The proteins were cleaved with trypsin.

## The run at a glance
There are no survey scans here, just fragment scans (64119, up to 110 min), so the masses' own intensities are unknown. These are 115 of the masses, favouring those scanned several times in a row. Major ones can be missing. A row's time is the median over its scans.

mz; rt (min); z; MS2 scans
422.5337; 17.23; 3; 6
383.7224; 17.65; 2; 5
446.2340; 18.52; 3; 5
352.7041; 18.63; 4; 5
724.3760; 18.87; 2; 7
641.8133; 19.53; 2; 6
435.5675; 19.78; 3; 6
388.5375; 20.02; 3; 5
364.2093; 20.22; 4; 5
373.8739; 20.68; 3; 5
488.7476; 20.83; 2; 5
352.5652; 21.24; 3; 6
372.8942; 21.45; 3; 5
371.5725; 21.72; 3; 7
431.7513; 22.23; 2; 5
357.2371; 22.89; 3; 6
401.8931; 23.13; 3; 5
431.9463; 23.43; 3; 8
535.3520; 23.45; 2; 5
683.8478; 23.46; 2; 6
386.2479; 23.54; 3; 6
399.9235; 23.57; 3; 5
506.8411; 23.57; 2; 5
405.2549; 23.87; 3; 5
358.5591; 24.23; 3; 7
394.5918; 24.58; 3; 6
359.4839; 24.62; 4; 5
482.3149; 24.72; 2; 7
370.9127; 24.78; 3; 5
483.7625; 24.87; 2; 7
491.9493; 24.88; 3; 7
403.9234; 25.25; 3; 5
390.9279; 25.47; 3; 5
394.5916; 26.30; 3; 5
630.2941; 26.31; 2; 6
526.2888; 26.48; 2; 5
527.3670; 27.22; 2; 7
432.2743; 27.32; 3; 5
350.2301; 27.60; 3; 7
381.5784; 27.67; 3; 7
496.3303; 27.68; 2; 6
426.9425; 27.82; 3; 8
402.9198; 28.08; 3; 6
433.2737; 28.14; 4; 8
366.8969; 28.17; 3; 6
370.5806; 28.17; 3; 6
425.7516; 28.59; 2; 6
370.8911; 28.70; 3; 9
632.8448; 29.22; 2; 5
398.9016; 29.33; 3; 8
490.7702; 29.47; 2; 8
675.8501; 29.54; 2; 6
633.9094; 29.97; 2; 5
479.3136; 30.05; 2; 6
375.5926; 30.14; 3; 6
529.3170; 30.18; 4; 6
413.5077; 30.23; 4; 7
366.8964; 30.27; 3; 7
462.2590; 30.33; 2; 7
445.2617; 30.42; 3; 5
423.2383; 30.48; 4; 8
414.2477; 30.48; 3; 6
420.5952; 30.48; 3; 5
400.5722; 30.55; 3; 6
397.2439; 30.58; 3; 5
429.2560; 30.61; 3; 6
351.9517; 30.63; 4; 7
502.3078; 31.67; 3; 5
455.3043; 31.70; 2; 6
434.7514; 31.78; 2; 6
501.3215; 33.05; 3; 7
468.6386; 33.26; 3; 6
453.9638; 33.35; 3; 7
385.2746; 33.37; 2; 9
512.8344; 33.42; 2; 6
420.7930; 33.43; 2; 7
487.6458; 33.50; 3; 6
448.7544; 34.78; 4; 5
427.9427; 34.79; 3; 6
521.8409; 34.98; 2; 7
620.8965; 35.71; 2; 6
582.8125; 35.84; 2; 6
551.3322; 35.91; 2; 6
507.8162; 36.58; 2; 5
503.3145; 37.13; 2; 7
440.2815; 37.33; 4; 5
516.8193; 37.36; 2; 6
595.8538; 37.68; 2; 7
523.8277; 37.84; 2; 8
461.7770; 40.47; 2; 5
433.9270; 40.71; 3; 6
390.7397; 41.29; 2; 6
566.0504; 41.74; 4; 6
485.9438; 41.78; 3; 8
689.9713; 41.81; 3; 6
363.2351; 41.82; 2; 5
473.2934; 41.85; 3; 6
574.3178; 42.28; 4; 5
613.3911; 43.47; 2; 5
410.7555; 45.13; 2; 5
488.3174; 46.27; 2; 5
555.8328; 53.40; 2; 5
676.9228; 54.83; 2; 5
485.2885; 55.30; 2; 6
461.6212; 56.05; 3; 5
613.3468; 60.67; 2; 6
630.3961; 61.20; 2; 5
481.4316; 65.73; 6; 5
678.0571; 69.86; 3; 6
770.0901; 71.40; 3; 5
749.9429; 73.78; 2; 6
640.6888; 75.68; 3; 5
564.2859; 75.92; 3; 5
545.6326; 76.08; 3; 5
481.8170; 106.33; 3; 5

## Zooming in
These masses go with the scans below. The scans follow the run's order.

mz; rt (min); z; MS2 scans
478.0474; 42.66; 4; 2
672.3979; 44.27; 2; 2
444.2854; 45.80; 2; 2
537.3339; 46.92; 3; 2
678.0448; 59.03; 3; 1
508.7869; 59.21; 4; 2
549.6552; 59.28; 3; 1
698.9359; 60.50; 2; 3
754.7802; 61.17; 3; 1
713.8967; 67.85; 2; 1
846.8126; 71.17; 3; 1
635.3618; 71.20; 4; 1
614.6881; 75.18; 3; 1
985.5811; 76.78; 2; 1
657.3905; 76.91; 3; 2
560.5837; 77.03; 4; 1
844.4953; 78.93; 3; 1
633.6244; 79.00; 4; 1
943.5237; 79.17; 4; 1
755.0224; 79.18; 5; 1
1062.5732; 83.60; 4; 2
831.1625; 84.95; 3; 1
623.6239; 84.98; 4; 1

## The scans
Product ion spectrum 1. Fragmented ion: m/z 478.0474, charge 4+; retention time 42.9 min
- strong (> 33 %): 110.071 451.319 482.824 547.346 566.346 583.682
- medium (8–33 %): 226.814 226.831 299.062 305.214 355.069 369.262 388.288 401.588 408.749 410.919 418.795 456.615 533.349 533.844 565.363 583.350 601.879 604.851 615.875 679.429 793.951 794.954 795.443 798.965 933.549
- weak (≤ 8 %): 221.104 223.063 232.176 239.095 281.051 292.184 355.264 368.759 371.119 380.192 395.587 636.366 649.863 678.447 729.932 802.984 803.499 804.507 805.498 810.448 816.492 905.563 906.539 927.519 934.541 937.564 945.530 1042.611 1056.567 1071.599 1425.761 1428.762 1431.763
Peak annotations: 451.32 -> y1 +K[+304.2071], 566.35 -> y2 +N[+0.9840], 679.43 -> y3 +L, 816.49 -> y4 +H, 408.75 -> y4++, 945.53 -> y5 +E, 369.26 -> b1++ +[+304.2071]-K[+304.2071], 418.80 -> b2++ +V, 482.82 -> b3++ +Q, 547.35 -> b4++ +E, 615.88 -> b5++ +H, 410.92 -> b5+++, 729.93 -> b7++ +LN[+0.9840], 927.52 -> y5-H2O, 1056.57 -> y6-NH3, 380.19 -> internal EHL, 110.07 -> Imm-H, 305.21 -> cleaved tag
Candidate peptides:
#1 [+304.2071]-K[+304.2071]VQEHLN[+0.9840]K[+304.2071] (99%)

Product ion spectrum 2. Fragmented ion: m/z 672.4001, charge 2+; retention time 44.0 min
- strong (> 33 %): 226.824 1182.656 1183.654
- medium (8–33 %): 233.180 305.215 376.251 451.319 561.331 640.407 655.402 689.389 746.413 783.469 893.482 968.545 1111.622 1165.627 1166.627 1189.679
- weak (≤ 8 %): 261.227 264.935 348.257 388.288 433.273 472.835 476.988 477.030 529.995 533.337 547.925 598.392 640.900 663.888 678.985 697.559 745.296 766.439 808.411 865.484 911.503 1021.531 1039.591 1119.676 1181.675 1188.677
Peak annotations: 451.32 -> y1 +K[+304.2071], 598.39 -> y2 +F, 655.40 -> y3 +G, 783.47 -> y4 +Q, 968.55 -> y6 +GQ, 376.25 -> b1 +[+304.2071]-A, 433.27 -> b2 +G, 561.33 -> b3 +Q, 689.39 -> b4 +Q, 746.41 -> b5 +G, 893.48 -> b6 +F, 766.44 -> y4-NH3, 348.26 -> a1, 533.34 -> a3, 865.48 -> a6, 663.89 -> prec-NH3++, 305.22 -> cleaved tag
Candidate peptides:
#1 [+304.2071]-AGQQGFK[+304.2071] (99%)

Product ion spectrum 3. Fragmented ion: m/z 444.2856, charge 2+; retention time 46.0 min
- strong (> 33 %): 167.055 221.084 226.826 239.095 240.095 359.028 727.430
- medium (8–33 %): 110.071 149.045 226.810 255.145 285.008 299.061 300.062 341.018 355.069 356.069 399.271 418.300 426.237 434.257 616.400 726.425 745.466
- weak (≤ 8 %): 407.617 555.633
Peak annotations: none
Candidate peptides: none found

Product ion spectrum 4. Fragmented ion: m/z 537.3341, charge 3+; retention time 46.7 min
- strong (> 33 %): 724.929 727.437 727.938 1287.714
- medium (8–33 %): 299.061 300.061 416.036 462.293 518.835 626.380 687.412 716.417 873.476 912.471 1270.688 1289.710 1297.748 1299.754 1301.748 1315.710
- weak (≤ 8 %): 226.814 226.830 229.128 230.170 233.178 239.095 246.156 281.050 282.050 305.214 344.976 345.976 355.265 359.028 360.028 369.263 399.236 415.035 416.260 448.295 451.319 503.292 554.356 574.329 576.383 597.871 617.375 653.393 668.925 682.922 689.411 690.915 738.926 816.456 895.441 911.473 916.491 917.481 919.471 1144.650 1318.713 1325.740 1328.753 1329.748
Peak annotations: 246.16 -> y2 +AR, 416.26 -> y4 +GI, 503.29 -> y5 +S, 574.33 -> y6 +A, 687.41 -> y7 +I, 816.46 -> y8 +E, 873.48 -> y9 +G, 369.26 -> b1++ +[+304.2071]-K[+304.2071], 462.29 -> b3++ +GE, 518.84 -> b4++ +I, 554.36 -> b5++ +A, 597.87 -> b6++ +S, 626.38 -> b7++ +G, 682.92 -> b8++ +I, 229.13 -> y2-NH3, 399.24 -> y4-NH3, 617.38 -> b7-H2O++, 305.21 -> cleaved tag
Candidate peptides:
#1 [+304.2071]-K[+304.2071]GEIASGIAR (99%)

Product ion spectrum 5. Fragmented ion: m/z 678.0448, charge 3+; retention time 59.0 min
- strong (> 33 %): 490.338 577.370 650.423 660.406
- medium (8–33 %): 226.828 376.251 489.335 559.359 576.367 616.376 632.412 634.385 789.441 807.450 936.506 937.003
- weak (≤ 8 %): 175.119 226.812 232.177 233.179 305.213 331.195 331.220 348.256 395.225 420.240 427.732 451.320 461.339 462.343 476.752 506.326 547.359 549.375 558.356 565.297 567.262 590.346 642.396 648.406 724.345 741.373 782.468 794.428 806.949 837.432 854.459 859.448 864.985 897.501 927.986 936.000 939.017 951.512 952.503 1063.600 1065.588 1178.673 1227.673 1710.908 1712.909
Peak annotations: 175.12 -> y1 +R, 331.22 -> y2 +R, 741.37 -> y6, 854.46 -> y7 +I, 427.73 -> y7++, 806.95 -> y14++, 420.24 -> b1 +[+304.2071]-D, 590.35 -> b3 +IG, 789.44 -> b5 +AQ, 952.50 -> b6 +Y, 1065.59 -> b7 +I, 1178.67 -> b8 +I, 724.35 -> y6-NH3, 837.43 -> y7-NH3, 1063.60 -> y9-NH3, 305.21 -> cleaved tag
Candidate peptides:
#1 [+304.2071]-DIGAQYIIIGHSERR (90%)

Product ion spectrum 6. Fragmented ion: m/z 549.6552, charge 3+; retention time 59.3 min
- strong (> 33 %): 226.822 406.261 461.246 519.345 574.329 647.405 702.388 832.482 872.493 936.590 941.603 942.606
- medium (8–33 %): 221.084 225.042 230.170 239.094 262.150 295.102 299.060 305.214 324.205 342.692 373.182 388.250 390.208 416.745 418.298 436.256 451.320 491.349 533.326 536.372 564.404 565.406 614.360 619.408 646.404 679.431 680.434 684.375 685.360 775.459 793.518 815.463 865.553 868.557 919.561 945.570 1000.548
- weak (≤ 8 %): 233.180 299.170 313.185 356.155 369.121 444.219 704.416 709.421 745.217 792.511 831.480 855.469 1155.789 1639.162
Peak annotations: 262.15 -> y2 +SR, 390.21 -> y3 +Q, 461.25 -> y4 +A, 574.33 -> y5 +L, 702.39 -> y6 +Q, 872.49 -> y8 +GI, 1000.55 -> y9 +Q, 406.26 -> b1 +[+304.2071]-T, 519.35 -> b2 +L, 647.41 -> b3 +Q, 775.46 -> b4 +Q, 832.48 -> b5 +G, 945.57 -> b6 +I, 373.18 -> y3-NH3, 444.22 -> y4-NH3, 684.38 -> y6-H2O, 685.36 -> y6-NH3, 342.69 -> y6-H2O++, 855.47 -> y8-NH3, 491.35 -> a2, 619.41 -> a3, 299.17 -> internal QGI, 313.19 -> internal QLA, 305.21 -> cleaved tag
Candidate peptides:
#1 [+304.2071]-TLQQGIQLAQSR (99%)

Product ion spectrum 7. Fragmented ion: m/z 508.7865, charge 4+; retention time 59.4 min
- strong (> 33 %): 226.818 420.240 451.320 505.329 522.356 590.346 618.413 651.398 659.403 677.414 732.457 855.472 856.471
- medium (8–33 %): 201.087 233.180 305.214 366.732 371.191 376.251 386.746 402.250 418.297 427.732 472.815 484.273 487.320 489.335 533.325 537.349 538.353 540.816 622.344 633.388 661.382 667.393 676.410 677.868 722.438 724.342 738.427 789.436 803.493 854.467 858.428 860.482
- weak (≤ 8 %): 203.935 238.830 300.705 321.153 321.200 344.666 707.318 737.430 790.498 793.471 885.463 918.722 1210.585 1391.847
Same neutral mass as scan 5, in a different charge state and at about the same time. The peaks in common include scan 5's b1, b3, b5, y7 and y7++.
Peak annotations: 371.19 -> y6++, 854.47 -> y7 +I, 427.73 -> y7++, 484.27 -> y8++ +I, 540.82 -> y9++ +I, 622.34 -> y10++ +Y, 420.24 -> b1 +[+304.2071]-D, 533.33 -> b2 +I, 590.35 -> b3 +G, 661.38 -> b4 +A, 789.44 -> b5 +Q, 724.34 -> y6-NH3, 677.87 -> y11-NH3++, 505.33 -> a2, 633.39 -> a4, 305.21 -> cleaved tag
Candidate peptides:
#1 [+304.2071]-DIGAQYIIIGHSERR (99%)
Apparently also in the isolation window: [+304.2071]-ISINAAEAK[+304.2071], charge 3, m/z 508.98; its peaks: 451.32 -> y1, 522.36 -> y2, 618.41 -> b3, 651.40 -> y3, 722.44 -> y4, 732.46 -> b4, 793.47 -> y5, 803.49 -> b5

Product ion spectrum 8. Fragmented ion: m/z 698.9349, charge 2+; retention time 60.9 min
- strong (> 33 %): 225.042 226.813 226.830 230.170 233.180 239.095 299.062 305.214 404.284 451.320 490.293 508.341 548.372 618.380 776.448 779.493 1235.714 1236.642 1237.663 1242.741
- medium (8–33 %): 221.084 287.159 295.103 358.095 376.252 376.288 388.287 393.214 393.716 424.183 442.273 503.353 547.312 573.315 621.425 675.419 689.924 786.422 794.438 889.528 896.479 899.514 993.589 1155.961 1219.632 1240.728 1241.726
Peak annotations: 451.32 -> y1 +K[+304.2071], 508.34 -> y2 +G, 621.43 -> y3 +L, 779.49 -> y5 +SA, 993.59 -> y7 +VD, 404.28 -> b1 +[+304.2071]-V, 503.35 -> b2 +V, 618.38 -> b3 +D, 776.45 -> b5 +SA, 889.53 -> b6 +L, 376.29 -> a1, 689.92 -> prec-H2O++, 305.21 -> cleaved tag
Candidate peptides:
#1 [+304.2071]-VVDSALGK[+304.2071] (99%)

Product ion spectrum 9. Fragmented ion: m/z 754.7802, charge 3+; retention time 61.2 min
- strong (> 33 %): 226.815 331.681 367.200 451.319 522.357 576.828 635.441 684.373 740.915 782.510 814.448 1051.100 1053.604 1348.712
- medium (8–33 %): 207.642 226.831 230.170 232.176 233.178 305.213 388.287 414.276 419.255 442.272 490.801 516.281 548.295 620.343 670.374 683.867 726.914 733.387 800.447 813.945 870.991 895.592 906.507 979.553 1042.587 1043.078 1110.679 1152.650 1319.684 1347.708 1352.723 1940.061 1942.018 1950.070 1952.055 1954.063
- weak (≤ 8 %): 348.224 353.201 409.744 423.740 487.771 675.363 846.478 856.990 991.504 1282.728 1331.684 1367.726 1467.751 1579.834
Peak annotations: 451.32 -> y1 +K[+304.2071], 522.36 -> y2 +A, 635.44 -> y3 +I, 782.51 -> y4 +F, 895.59 -> y5 +I, 1110.68 -> y7 +SQ, 1282.73 -> y9 +GD, 419.26 -> b1 +[+304.2071]-N, 548.30 -> b2 +E, 490.80 -> b3++ +K[+304.2071], 1152.65 -> b5 +GD, 576.83 -> b5++, 620.34 -> b6++ +S, 684.37 -> b7++ +Q, 740.92 -> b8++ +I, 814.45 -> b9++ +F, 870.99 -> b10++ +I, 906.51 -> b11++ +A, 675.36 -> b7-H2O++, 305.21 -> cleaved tag
Candidate peptides:
#1 [+304.2071]-NEK[+304.2071]GDSQIFIAK[+304.2071] (99%)

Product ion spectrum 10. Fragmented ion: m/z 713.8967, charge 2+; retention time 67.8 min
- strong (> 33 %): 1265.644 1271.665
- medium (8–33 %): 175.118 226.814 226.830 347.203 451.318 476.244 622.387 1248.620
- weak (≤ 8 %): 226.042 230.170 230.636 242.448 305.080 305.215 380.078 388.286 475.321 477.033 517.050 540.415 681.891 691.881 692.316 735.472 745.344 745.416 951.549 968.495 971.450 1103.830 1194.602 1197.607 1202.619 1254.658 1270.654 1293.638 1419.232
Peak annotations: 175.12 -> y1 +R, 347.20 -> y3 +TA, 476.24 -> y4 +E, 692.32 -> y6 +TD, 475.32 -> b2 +[+304.2071]-GL, 622.39 -> b3 +F, 735.47 -> b4 +L, 951.55 -> b6 +TD, 305.22 -> cleaved tag
Candidate peptides:
#1 [+304.2071]-GLFLTDETAR (50%)
#2 [+304.2071]-GIFLTDETAR (50%)
The sequence fits with Ile and with Leu.

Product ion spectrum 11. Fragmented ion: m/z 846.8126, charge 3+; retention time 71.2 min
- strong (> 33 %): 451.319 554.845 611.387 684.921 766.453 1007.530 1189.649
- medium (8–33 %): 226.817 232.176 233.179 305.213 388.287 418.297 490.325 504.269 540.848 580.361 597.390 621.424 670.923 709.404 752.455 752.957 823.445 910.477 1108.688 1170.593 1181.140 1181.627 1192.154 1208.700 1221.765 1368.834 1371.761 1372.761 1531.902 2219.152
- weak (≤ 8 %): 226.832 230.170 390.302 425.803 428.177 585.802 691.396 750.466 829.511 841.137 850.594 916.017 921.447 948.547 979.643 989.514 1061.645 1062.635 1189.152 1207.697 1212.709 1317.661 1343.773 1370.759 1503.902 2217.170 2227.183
Peak annotations: 451.32 -> y1 +K[+304.2071], 580.36 -> y2 +E, 709.40 -> y3 +E, 823.45 -> y4 +N, 910.48 -> y5 +S, 1007.53 -> y6 +P, 504.27 -> y6++, 1170.59 -> y7 +Y, 585.80 -> y7++, 1317.66 -> y8 +F, 418.30 -> b1 +[+304.2071]-I, 850.59 -> b2 +K[+304.2071], 425.80 -> b2++, 979.64 -> b3 +E, 490.33 -> b3++, 1108.69 -> b4 +E, 554.85 -> b4++, 1221.77 -> b5 +L, 611.39 -> b5++, 1368.83 -> b6 +F, 684.92 -> b6++, 1531.90 -> b7 +Y, 766.45 -> b7++, 691.40 -> y3-H2O, 989.51 -> y6-H2O, 390.30 -> a1, 1503.90 -> a7, 841.14 -> prec-NH3+++, 428.18 -> internal PSNE, 305.21 -> cleaved tag
Candidate peptides:
#1 [+304.2071]-IK[+304.2071]EELFYPSNEEK[+304.2071] (99%)

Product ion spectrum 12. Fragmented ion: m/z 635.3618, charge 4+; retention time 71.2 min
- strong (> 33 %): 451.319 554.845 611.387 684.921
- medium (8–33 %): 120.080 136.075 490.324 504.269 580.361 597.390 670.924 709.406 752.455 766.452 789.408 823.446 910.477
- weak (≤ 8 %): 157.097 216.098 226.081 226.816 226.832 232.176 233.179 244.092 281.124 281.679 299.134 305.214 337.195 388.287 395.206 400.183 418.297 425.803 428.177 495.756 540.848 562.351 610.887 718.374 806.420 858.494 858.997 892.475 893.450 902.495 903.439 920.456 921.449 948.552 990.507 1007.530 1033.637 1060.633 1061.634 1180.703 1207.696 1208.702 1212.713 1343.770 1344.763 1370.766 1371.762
Same neutral mass as scan 11, at another charge and at about the same time. Recurring here: that scan's b7++, y1, y2, y3, y4, y5, y6 and y6++.
Peak annotations: 451.32 -> y1 +K[+304.2071], 580.36 -> y2 +E, 709.41 -> y3 +E, 823.45 -> y4 +N, 910.48 -> y5 +S, 1007.53 -> y6 +P, 504.27 -> y6++, 418.30 -> b1 +[+304.2071]-I, 425.80 -> b2++ +K[+304.2071], 490.32 -> b3++ +E, 554.85 -> b4++ +E, 611.39 -> b5++ +L, 684.92 -> b6++ +F, 766.45 -> b7++ +Y, 858.49 -> b9++ +PS, 562.35 -> y2-H2O, 281.68 -> y2-H2O++, 806.42 -> y4-NH3, 892.48 -> y5-H2O, 893.45 -> y5-NH3, 990.51 -> y6-NH3, 495.76 -> y6-NH3++, 216.10 -> internal NE-CO, 226.08 -> internal NE-H2O, 244.09 -> internal NE, 281.12 -> internal PSN-H2O, 299.13 -> internal PSN, 428.18 -> internal PSNE, 120.08 -> Imm-F, 136.08 -> Imm-Y, 305.21 -> cleaved tag, 859.00 -> b9++ isotope
Candidate peptides:
#1 [+304.2071]-IK[+304.2071]EELFYPSNEEK[+304.2071] (99%)

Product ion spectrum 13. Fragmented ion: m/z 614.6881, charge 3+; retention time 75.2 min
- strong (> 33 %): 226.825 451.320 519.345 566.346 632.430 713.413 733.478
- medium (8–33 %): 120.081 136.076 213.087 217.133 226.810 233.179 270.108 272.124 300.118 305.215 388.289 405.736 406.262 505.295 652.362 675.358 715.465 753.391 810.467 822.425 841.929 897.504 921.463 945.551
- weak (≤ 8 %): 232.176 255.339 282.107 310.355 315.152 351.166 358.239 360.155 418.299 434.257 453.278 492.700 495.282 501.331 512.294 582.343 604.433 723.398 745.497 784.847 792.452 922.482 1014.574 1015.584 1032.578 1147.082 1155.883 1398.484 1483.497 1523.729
Peak annotations: 451.32 -> y1 +K[+304.2071], 566.35 -> y2 +D, 713.41 -> y3 +F, 810.47 -> y4 +P, 405.74 -> y4++, 897.50 -> y5 +S, 406.26 -> b1 +[+304.2071]-T, 519.35 -> b2 +L, 632.43 -> b3 +I, 733.48 -> b4 +T, 945.55 -> b6 +PD, 1032.58 -> b7 +S, 792.45 -> y4-H2O, 501.33 -> b2-H2O, 715.47 -> b4-H2O, 1014.57 -> b7-H2O, 604.43 -> a3, 213.09 -> internal PD, 282.11 -> internal PDS-H2O, 300.12 -> internal PDS, 360.16 -> internal PFD, 120.08 -> Imm-F, 305.22 -> cleaved tag, 1015.58 -> b7-H2O isotope
Candidate peptides:
#1 [+304.2071]-TLITPDSPFDK[+304.2071] (99%)
Apparently also in the isolation window: [+304.2071]-EAFPGDVFYLHSR, charge 3, m/z 614.65; its peaks: 505.30 -> b2, 512.29 -> y4, 652.36 -> b3, 675.36 -> y5, 822.43 -> y6, 921.46 -> b6

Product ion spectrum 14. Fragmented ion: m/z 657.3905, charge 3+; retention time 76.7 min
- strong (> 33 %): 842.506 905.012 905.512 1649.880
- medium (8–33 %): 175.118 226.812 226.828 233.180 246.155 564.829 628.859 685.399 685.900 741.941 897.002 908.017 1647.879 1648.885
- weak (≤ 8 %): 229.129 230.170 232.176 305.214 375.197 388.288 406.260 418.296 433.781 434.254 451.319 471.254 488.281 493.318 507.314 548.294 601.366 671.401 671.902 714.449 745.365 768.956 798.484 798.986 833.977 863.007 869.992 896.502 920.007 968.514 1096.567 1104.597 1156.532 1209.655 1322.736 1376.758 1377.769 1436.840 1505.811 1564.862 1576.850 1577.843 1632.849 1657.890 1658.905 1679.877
Peak annotations: 175.12 -> y1 +R, 246.16 -> y2 +A, 375.20 -> y3 +E, 488.28 -> y4 +L, 601.37 -> y5 +L, 714.45 -> y6 +L, 842.51 -> y7 +Q, 1104.60 -> y9 +FD, 768.96 -> y10++ +K[+304.2071], 434.25 -> b1 +[+304.2071]-E, 433.78 -> b2++ +K[+304.2071], 507.31 -> b3++ +F, 564.83 -> b4++ +D, 628.86 -> b5++ +Q, 685.40 -> b6++ +L, 741.94 -> b7++ +L, 798.48 -> b8++ +L, 863.01 -> b9++ +E, 229.13 -> y2-NH3, 471.25 -> y4-NH3, 406.26 -> a1, 305.21 -> cleaved tag, 685.90 -> b6++ isotope, 798.99 -> b8++ isotope
Candidate peptides:
#1 [+304.2071]-EK[+304.2071]FDQLLLEAR (99%)

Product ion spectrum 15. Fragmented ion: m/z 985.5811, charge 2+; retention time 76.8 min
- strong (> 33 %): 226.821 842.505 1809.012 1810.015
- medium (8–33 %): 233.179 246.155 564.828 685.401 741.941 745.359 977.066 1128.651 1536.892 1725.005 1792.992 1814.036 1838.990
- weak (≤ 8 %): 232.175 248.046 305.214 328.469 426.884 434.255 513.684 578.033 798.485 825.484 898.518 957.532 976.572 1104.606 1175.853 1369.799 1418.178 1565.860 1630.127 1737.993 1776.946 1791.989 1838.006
The same neutral mass as scan 14, in a different charge state and at about the same time. The peaks in common include that scan's b1, b6++, b7++, b8++, y2, y7 and y9.
Peak annotations: 246.16 -> y2 +AR, 842.51 -> y7, 957.53 -> y8 +D, 1104.61 -> y9 +F, 1536.89 -> y10 +K[+304.2071], 434.26 -> b1 +[+304.2071]-E, 1128.65 -> b4 +K[+304.2071]FD, 1369.80 -> b6 +QL, 685.40 -> b6++, 741.94 -> b7++ +L, 798.49 -> b8++ +L, 1725.01 -> b9 +E, 898.52 -> b10++ +A, 825.48 -> y7-NH3, 976.57 -> prec-H2O++, 977.07 -> prec-NH3++, 305.21 -> cleaved tag
Candidate peptides:
#1 [+304.2071]-EK[+304.2071]FDQLLLEAR (99%)

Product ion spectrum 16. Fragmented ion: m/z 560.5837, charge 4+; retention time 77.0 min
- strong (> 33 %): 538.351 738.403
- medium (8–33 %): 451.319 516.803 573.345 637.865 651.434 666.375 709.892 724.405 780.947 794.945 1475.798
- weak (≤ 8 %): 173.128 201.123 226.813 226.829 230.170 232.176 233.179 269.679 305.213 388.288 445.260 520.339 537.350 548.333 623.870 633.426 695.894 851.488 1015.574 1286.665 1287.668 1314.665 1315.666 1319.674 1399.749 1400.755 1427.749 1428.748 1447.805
Peak annotations: 451.32 -> y1 +K[+304.2071], 538.35 -> y2 +S, 269.68 -> y2++, 651.43 -> y3 +L, 516.80 -> b6++, 573.35 -> b7++ +I, 637.87 -> b8++ +E, 666.38 -> b9++ +G, 709.89 -> b10++ +S, 1475.80 -> b11 +G, 738.40 -> b11++, 794.95 -> b12++ +I, 851.49 -> b13++ +L, 520.34 -> y2-H2O, 633.43 -> y3-H2O, 1447.81 -> y11-H2O, 724.41 -> y11-H2O++, 1015.57 -> b6-NH3, 1400.76 -> b10-H2O, 173.13 -> internal LS-CO, 201.12 -> internal LS, 305.21 -> cleaved tag
Candidate peptides:
#1 [+304.2071]-SLLREEIEGSGILSK[+304.2071] (99%)

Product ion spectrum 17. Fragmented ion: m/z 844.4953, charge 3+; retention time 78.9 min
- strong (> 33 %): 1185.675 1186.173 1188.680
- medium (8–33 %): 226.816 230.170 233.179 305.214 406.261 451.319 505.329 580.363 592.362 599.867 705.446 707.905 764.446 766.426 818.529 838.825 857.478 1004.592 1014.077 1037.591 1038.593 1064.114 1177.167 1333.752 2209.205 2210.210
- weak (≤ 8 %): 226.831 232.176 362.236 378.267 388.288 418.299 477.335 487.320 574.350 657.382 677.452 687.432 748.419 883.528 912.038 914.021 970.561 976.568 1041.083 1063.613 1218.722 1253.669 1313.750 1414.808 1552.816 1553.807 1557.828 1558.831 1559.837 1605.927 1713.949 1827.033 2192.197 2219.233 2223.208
Peak annotations: 451.32 -> y1 +K[+304.2071], 580.36 -> y2 +E, 766.43 -> y4 +GE, 599.87 -> y5++ +K[+304.2071], 1313.75 -> y6 +D, 657.38 -> y6++, 1414.81 -> y7 +T, 707.91 -> y7++, 764.45 -> y8++ +I, 1713.95 -> y10 +GE, 857.48 -> y10++, 1827.03 -> y11 +L, 914.02 -> y11++, 970.56 -> y12++ +L, 1014.08 -> y13++ +S, 1063.61 -> y14++ +V, 406.26 -> b1 +[+304.2071]-T, 505.33 -> b2 +V, 592.36 -> b3 +S, 705.45 -> b4 +L, 818.53 -> b5 +L, 1004.59 -> b7 +GE, 1218.72 -> b9 +IT, 1333.75 -> b10 +D, 883.53 -> b11++ +K[+304.2071], 912.04 -> b12++ +G, 976.57 -> b13++ +E, 1041.08 -> b14++ +E, 748.42 -> y4-H2O, 487.32 -> b2-H2O, 574.35 -> b3-H2O, 687.43 -> b4-H2O, 378.27 -> a1, 477.34 -> a2, 677.45 -> a4, 838.83 -> prec-NH3+++, 305.21 -> cleaved tag, 1064.11 -> y14++ isotope
Candidate peptides:
#1 [+304.2071]-TVSLLGEITDK[+304.2071]GEEK[+304.2071] (99%)

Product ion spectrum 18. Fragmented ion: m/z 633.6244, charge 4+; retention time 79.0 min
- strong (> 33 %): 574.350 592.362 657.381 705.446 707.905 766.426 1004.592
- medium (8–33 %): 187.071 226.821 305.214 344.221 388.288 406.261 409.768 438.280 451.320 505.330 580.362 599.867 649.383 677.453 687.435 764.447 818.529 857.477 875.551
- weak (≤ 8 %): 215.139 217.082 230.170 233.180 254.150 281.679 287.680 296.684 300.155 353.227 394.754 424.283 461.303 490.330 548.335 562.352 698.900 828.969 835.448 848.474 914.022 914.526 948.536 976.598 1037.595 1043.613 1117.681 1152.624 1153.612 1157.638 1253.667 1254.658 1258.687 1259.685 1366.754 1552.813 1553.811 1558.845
The same neutral mass as scan 17, in a different charge state and at about the same time. The peaks in common include that scan's y2, y4, y5++, y6++, y7++, y8++, y10++ and y11++.
Peak annotations: 451.32 -> y1 +K[+304.2071], 580.36 -> y2 +E, 766.43 -> y4 +GE, 599.87 -> y5++ +K[+304.2071], 657.38 -> y6++ +D, 707.91 -> y7++ +T, 764.45 -> y8++ +I, 828.97 -> y9++ +E, 857.48 -> y10++ +G, 914.02 -> y11++ +L, 406.26 -> b1 +[+304.2071]-T, 505.33 -> b2 +V, 592.36 -> b3 +S, 705.45 -> b4 +L, 818.53 -> b5 +L, 875.55 -> b6 +G, 1004.59 -> b7 +E, 1117.68 -> b8 +I, 562.35 -> y2-H2O, 281.68 -> y2-H2O++, 698.90 -> y7-H2O++, 848.47 -> y10-H2O++, 574.35 -> b3-H2O, 687.44 -> b4-H2O, 677.45 -> a4, 976.60 -> a7, 187.07 -> internal GE, 215.14 -> internal IT, 217.08 -> internal TD, 300.16 -> internal LGE, 490.33 -> internal K[+304.2071]G, 548.34 -> internal DK[+304.2071], 649.38 -> internal TDK[+304.2071], 305.21 -> cleaved tag, 914.53 -> y11++ isotope
Candidate peptides:
#1 [+304.2071]-TVSLLGEITDK[+304.2071]GEEK[+304.2071] (99%)

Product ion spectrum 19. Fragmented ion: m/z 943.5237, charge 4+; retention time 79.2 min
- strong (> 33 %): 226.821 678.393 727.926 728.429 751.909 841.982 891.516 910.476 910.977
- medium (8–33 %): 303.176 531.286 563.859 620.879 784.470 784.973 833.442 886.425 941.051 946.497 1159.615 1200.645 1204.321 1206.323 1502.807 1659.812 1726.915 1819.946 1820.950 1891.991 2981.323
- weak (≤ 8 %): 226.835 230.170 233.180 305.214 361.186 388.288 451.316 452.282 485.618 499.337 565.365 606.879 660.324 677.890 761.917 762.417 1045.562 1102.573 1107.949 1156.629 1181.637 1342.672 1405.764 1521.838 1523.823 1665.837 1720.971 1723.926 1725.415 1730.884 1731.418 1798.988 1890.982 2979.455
Peak annotations: 303.18 -> y3 +GAR, 531.29 -> y5 +VE, 660.32 -> y6 +E, 886.43 -> y8 +PE, 1405.76 -> y10 +SK[+304.2071], 1502.81 -> y11 +P, 751.91 -> y11++, 833.44 -> y12++ +Y, 1819.95 -> y14 +PG, 910.48 -> y14++, 1890.98 -> y15 +A, 1102.57 -> y18++ +DVV, 452.28 -> b1 +[+304.2071]-F, 565.37 -> b2 +L, 499.34 -> b3++ +K[+304.2071], 563.86 -> b4++ +E, 620.88 -> b5++ +N, 678.39 -> b6++ +D, 727.93 -> b7++ +V, 784.47 -> b8++ +I, 841.98 -> b9++ +D, 891.52 -> b10++ +V, 941.05 -> b11++ +V, 1798.99 -> b25++, 305.21 -> cleaved tag, 728.43 -> b7++ isotope, 784.97 -> b8++ isotope, 910.98 -> y14++ isotope, 1820.95 -> y14 isotope, 1891.99 -> y15 isotope
Candidate peptides:
#1 [+304.2071]-FLK[+304.2071]ENDVIDVVAPGYPSK[+304.2071]PEEVEGAR (99%)

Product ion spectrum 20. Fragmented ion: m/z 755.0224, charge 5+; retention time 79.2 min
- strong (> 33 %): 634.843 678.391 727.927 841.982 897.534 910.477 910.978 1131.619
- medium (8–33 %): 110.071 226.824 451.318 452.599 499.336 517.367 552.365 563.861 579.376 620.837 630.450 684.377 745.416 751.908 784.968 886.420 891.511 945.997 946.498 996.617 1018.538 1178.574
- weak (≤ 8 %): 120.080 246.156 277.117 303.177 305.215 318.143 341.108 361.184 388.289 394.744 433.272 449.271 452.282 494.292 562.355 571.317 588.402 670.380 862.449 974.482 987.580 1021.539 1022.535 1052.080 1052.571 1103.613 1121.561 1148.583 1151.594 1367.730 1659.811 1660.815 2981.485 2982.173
The same neutral mass as scan 19, at another charge and at about the same time. Shared peaks include scan 19's b6++, b7++, b9++, b10++, y3, y8, y11++ and y14++.
Peak annotations: 246.16 -> y2 +AR, 303.18 -> y3 +G, 886.42 -> y8, 751.91 -> y11++ +PSK[+304.2071], 910.48 -> y14++ +PGY, 946.00 -> y15++ +A, 452.28 -> b1 +[+304.2071]-F, 499.34 -> b3++ +LK[+304.2071], 563.86 -> b4++ +E, 678.39 -> b6++ +ND, 727.93 -> b7++ +V, 841.98 -> b9++ +ID, 891.51 -> b10++ +V, 318.14 -> internal PGY, 120.08 -> Imm-F, 305.22 -> cleaved tag, 910.98 -> y14++ isotope, 946.50 -> y15++ isotope
Candidate peptides:
#1 [+304.2071]-FLK[+304.2071]ENDVIDVVAPGYPSK[+304.2071]PEEVEGAR (99%)

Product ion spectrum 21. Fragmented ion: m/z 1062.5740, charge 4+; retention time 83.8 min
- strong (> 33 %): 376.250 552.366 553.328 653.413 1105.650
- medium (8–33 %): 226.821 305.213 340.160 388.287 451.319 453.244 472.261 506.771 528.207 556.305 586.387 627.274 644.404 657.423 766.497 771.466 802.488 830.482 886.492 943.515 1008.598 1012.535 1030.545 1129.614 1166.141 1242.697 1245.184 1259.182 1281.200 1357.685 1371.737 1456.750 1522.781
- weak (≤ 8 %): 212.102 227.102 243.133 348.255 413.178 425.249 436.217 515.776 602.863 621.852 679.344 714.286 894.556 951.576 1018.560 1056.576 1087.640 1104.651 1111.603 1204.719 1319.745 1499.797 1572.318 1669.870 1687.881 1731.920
Peak annotations: 451.32 -> y1 +K[+304.2071], 552.37 -> y2 +T, 653.41 -> y3 +T, 766.50 -> y4 +L, 894.56 -> y5 +Q, 951.58 -> y6 +G, 1008.60 -> y7 +G, 1105.65 -> y8 +P, 553.33 -> y8++, 1204.72 -> y9 +V, 602.86 -> y9++, 1319.75 -> y10 +D, 1731.92 -> y13 +PEW, 1281.20 -> y17++, 376.25 -> b1 +[+304.2071]-A, 586.39 -> b3 +PL, 657.42 -> b4 +A, 771.47 -> b5 +N, 1371.74 -> b20++, 1087.64 -> y8-H2O, 1012.54 -> b8-NH3, 1111.60 -> b9-NH3, 1669.87 -> b14-NH3, 348.26 -> a1, 212.10 -> internal PN, 227.10 -> internal PE, 243.13 -> internal LE, 340.16 -> internal PGGQ, 413.18 -> internal WPE, 453.24 -> internal PGGQL, 528.21 -> internal PEWD, 627.27 -> internal PEWDV, 644.40 -> internal PNK[+304.2071], 830.48 -> internal PNK[+304.2071]W, 1056.58 -> internal PNK[+304.2071]WPE, 305.21 -> cleaved tag
Candidate peptides:
#1 [+304.2071]-APLANNGSVLEQSTPNK[+304.2071]WPEWDVPGGQLTTK[+304.2071] (99%)

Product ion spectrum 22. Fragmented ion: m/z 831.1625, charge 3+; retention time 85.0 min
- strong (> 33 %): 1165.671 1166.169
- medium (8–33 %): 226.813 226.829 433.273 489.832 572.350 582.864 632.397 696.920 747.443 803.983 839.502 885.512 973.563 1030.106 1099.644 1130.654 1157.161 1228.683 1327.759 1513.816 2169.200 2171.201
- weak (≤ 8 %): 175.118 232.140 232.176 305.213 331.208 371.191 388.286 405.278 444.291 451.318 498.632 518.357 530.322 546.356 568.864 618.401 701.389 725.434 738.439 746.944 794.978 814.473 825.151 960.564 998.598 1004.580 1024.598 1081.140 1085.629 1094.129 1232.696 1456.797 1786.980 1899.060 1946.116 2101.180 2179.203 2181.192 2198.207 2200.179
Peak annotations: 175.12 -> y1 +R, 232.14 -> y2 +G, 331.21 -> y3 +V, 444.29 -> y4 +L, 572.35 -> y5 +Q, 701.39 -> y6 +E, 814.47 -> y7 +L, 885.51 -> y8 +A, 998.60 -> y9 +I, 1099.64 -> y10 +T, 1228.68 -> y11 +E, 1327.76 -> y12 +V, 1456.80 -> y13 +E, 1513.82 -> y14 +G, 1946.12 -> y15 +K[+304.2071], 973.56 -> y15++, 1030.11 -> y16++ +I, 433.27 -> b1 +[+304.2071]-Q, 546.36 -> b2 +I, 489.83 -> b3++ +K[+304.2071], 582.86 -> b5++ +GE, 632.40 -> b6++ +V, 696.92 -> b7++ +E, 747.44 -> b8++ +T, 803.98 -> b9++ +I, 839.50 -> b10++ +A, 960.56 -> b12++ +LE, 1024.60 -> b13++ +Q, 1081.14 -> b14++ +L, 738.44 -> b8-H2O++, 794.98 -> b9-H2O++, 405.28 -> a1, 518.36 -> a2, 825.15 -> prec-H2O+++, 371.19 -> internal LEQ, 305.21 -> cleaved tag
Candidate peptides:
#1 [+304.2071]-QIK[+304.2071]GEVETIALEQLVGR (99%)

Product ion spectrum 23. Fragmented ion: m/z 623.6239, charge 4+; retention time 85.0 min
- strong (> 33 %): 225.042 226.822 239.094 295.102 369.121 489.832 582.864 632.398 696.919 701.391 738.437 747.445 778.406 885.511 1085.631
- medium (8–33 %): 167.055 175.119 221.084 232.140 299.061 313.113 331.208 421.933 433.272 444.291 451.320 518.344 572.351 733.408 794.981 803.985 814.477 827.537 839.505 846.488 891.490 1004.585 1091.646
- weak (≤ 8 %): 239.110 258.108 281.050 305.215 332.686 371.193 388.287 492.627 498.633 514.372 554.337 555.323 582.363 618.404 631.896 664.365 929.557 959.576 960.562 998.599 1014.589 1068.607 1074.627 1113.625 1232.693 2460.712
The same neutral mass as scan 22, in a different charge state and at about the same time. Shared peaks include scan 22's y2, y3, y4, y5, y6, y7, y8 and y9.
Peak annotations: 175.12 -> y1 +R, 232.14 -> y2 +G, 331.21 -> y3 +V, 444.29 -> y4 +L, 572.35 -> y5 +Q, 701.39 -> y6 +E, 814.48 -> y7 +L, 885.51 -> y8 +A, 998.60 -> y9 +I, 433.27 -> b1 +[+304.2071]-Q, 489.83 -> b3++ +IK[+304.2071], 518.34 -> b4++ +G, 582.86 -> b5++ +E, 632.40 -> b6++ +V, 696.92 -> b7++ +E, 747.45 -> b8++ +T, 803.99 -> b9++ +I, 839.51 -> b10++ +A, 960.56 -> b12++ +LE, 555.32 -> y5-NH3, 738.44 -> b8-H2O++, 794.98 -> b9-H2O++, 258.11 -> internal EQ, 371.19 -> internal LEQ, 305.22 -> cleaved tag
Candidate peptides:
#1 [+304.2071]-QIK[+304.2071]GEVETIALEQLVGR (99%)

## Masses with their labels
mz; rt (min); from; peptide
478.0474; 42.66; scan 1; [+304.2071]-K[+304.2071]VQEHLN[+0.9840]K[+304.2071]
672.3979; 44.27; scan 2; [+304.2071]-AGQQGFK[+304.2071]
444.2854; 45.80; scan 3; unknown
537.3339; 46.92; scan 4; [+304.2071]-K[+304.2071]GEIASGIAR
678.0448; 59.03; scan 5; [+304.2071]-DIGAQYIIIGHSERR
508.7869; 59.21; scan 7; [+304.2071]-DIGAQYIIIGHSERR
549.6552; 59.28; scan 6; [+304.2071]-TLQQGIQLAQSR
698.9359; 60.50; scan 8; [+304.2071]-VVDSALGK[+304.2071]
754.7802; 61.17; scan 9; [+304.2071]-NEK[+304.2071]GDSQIFIAK[+304.2071]
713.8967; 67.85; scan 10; [+304.2071]-GLFLTDETAR (I or L uncertain)
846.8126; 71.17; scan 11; [+304.2071]-IK[+304.2071]EELFYPSNEEK[+304.2071]
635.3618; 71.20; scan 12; [+304.2071]-IK[+304.2071]EELFYPSNEEK[+304.2071]
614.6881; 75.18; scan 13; [+304.2071]-TLITPDSPFDK[+304.2071]
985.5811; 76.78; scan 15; [+304.2071]-EK[+304.2071]FDQLLLEAR
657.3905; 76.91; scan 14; [+304.2071]-EK[+304.2071]FDQLLLEAR
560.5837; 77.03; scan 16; [+304.2071]-SLLREEIEGSGILSK[+304.2071]
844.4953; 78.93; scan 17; [+304.2071]-TVSLLGEITDK[+304.2071]GEEK[+304.2071]
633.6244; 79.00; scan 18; [+304.2071]-TVSLLGEITDK[+304.2071]GEEK[+304.2071]
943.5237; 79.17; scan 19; [+304.2071]-FLK[+304.2071]ENDVIDVVAPGYPSK[+304.2071]PEEVEGAR
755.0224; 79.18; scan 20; [+304.2071]-FLK[+304.2071]ENDVIDVVAPGYPSK[+304.2071]PEEVEGAR
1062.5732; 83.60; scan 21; [+304.2071]-APLANNGSVLEQSTPNK[+304.2071]WPEWDVPGGQLTTK[+304.2071]
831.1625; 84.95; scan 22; [+304.2071]-QIK[+304.2071]GEVETIALEQLVGR
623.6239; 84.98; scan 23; [+304.2071]-QIK[+304.2071]GEVETIALEQLVGR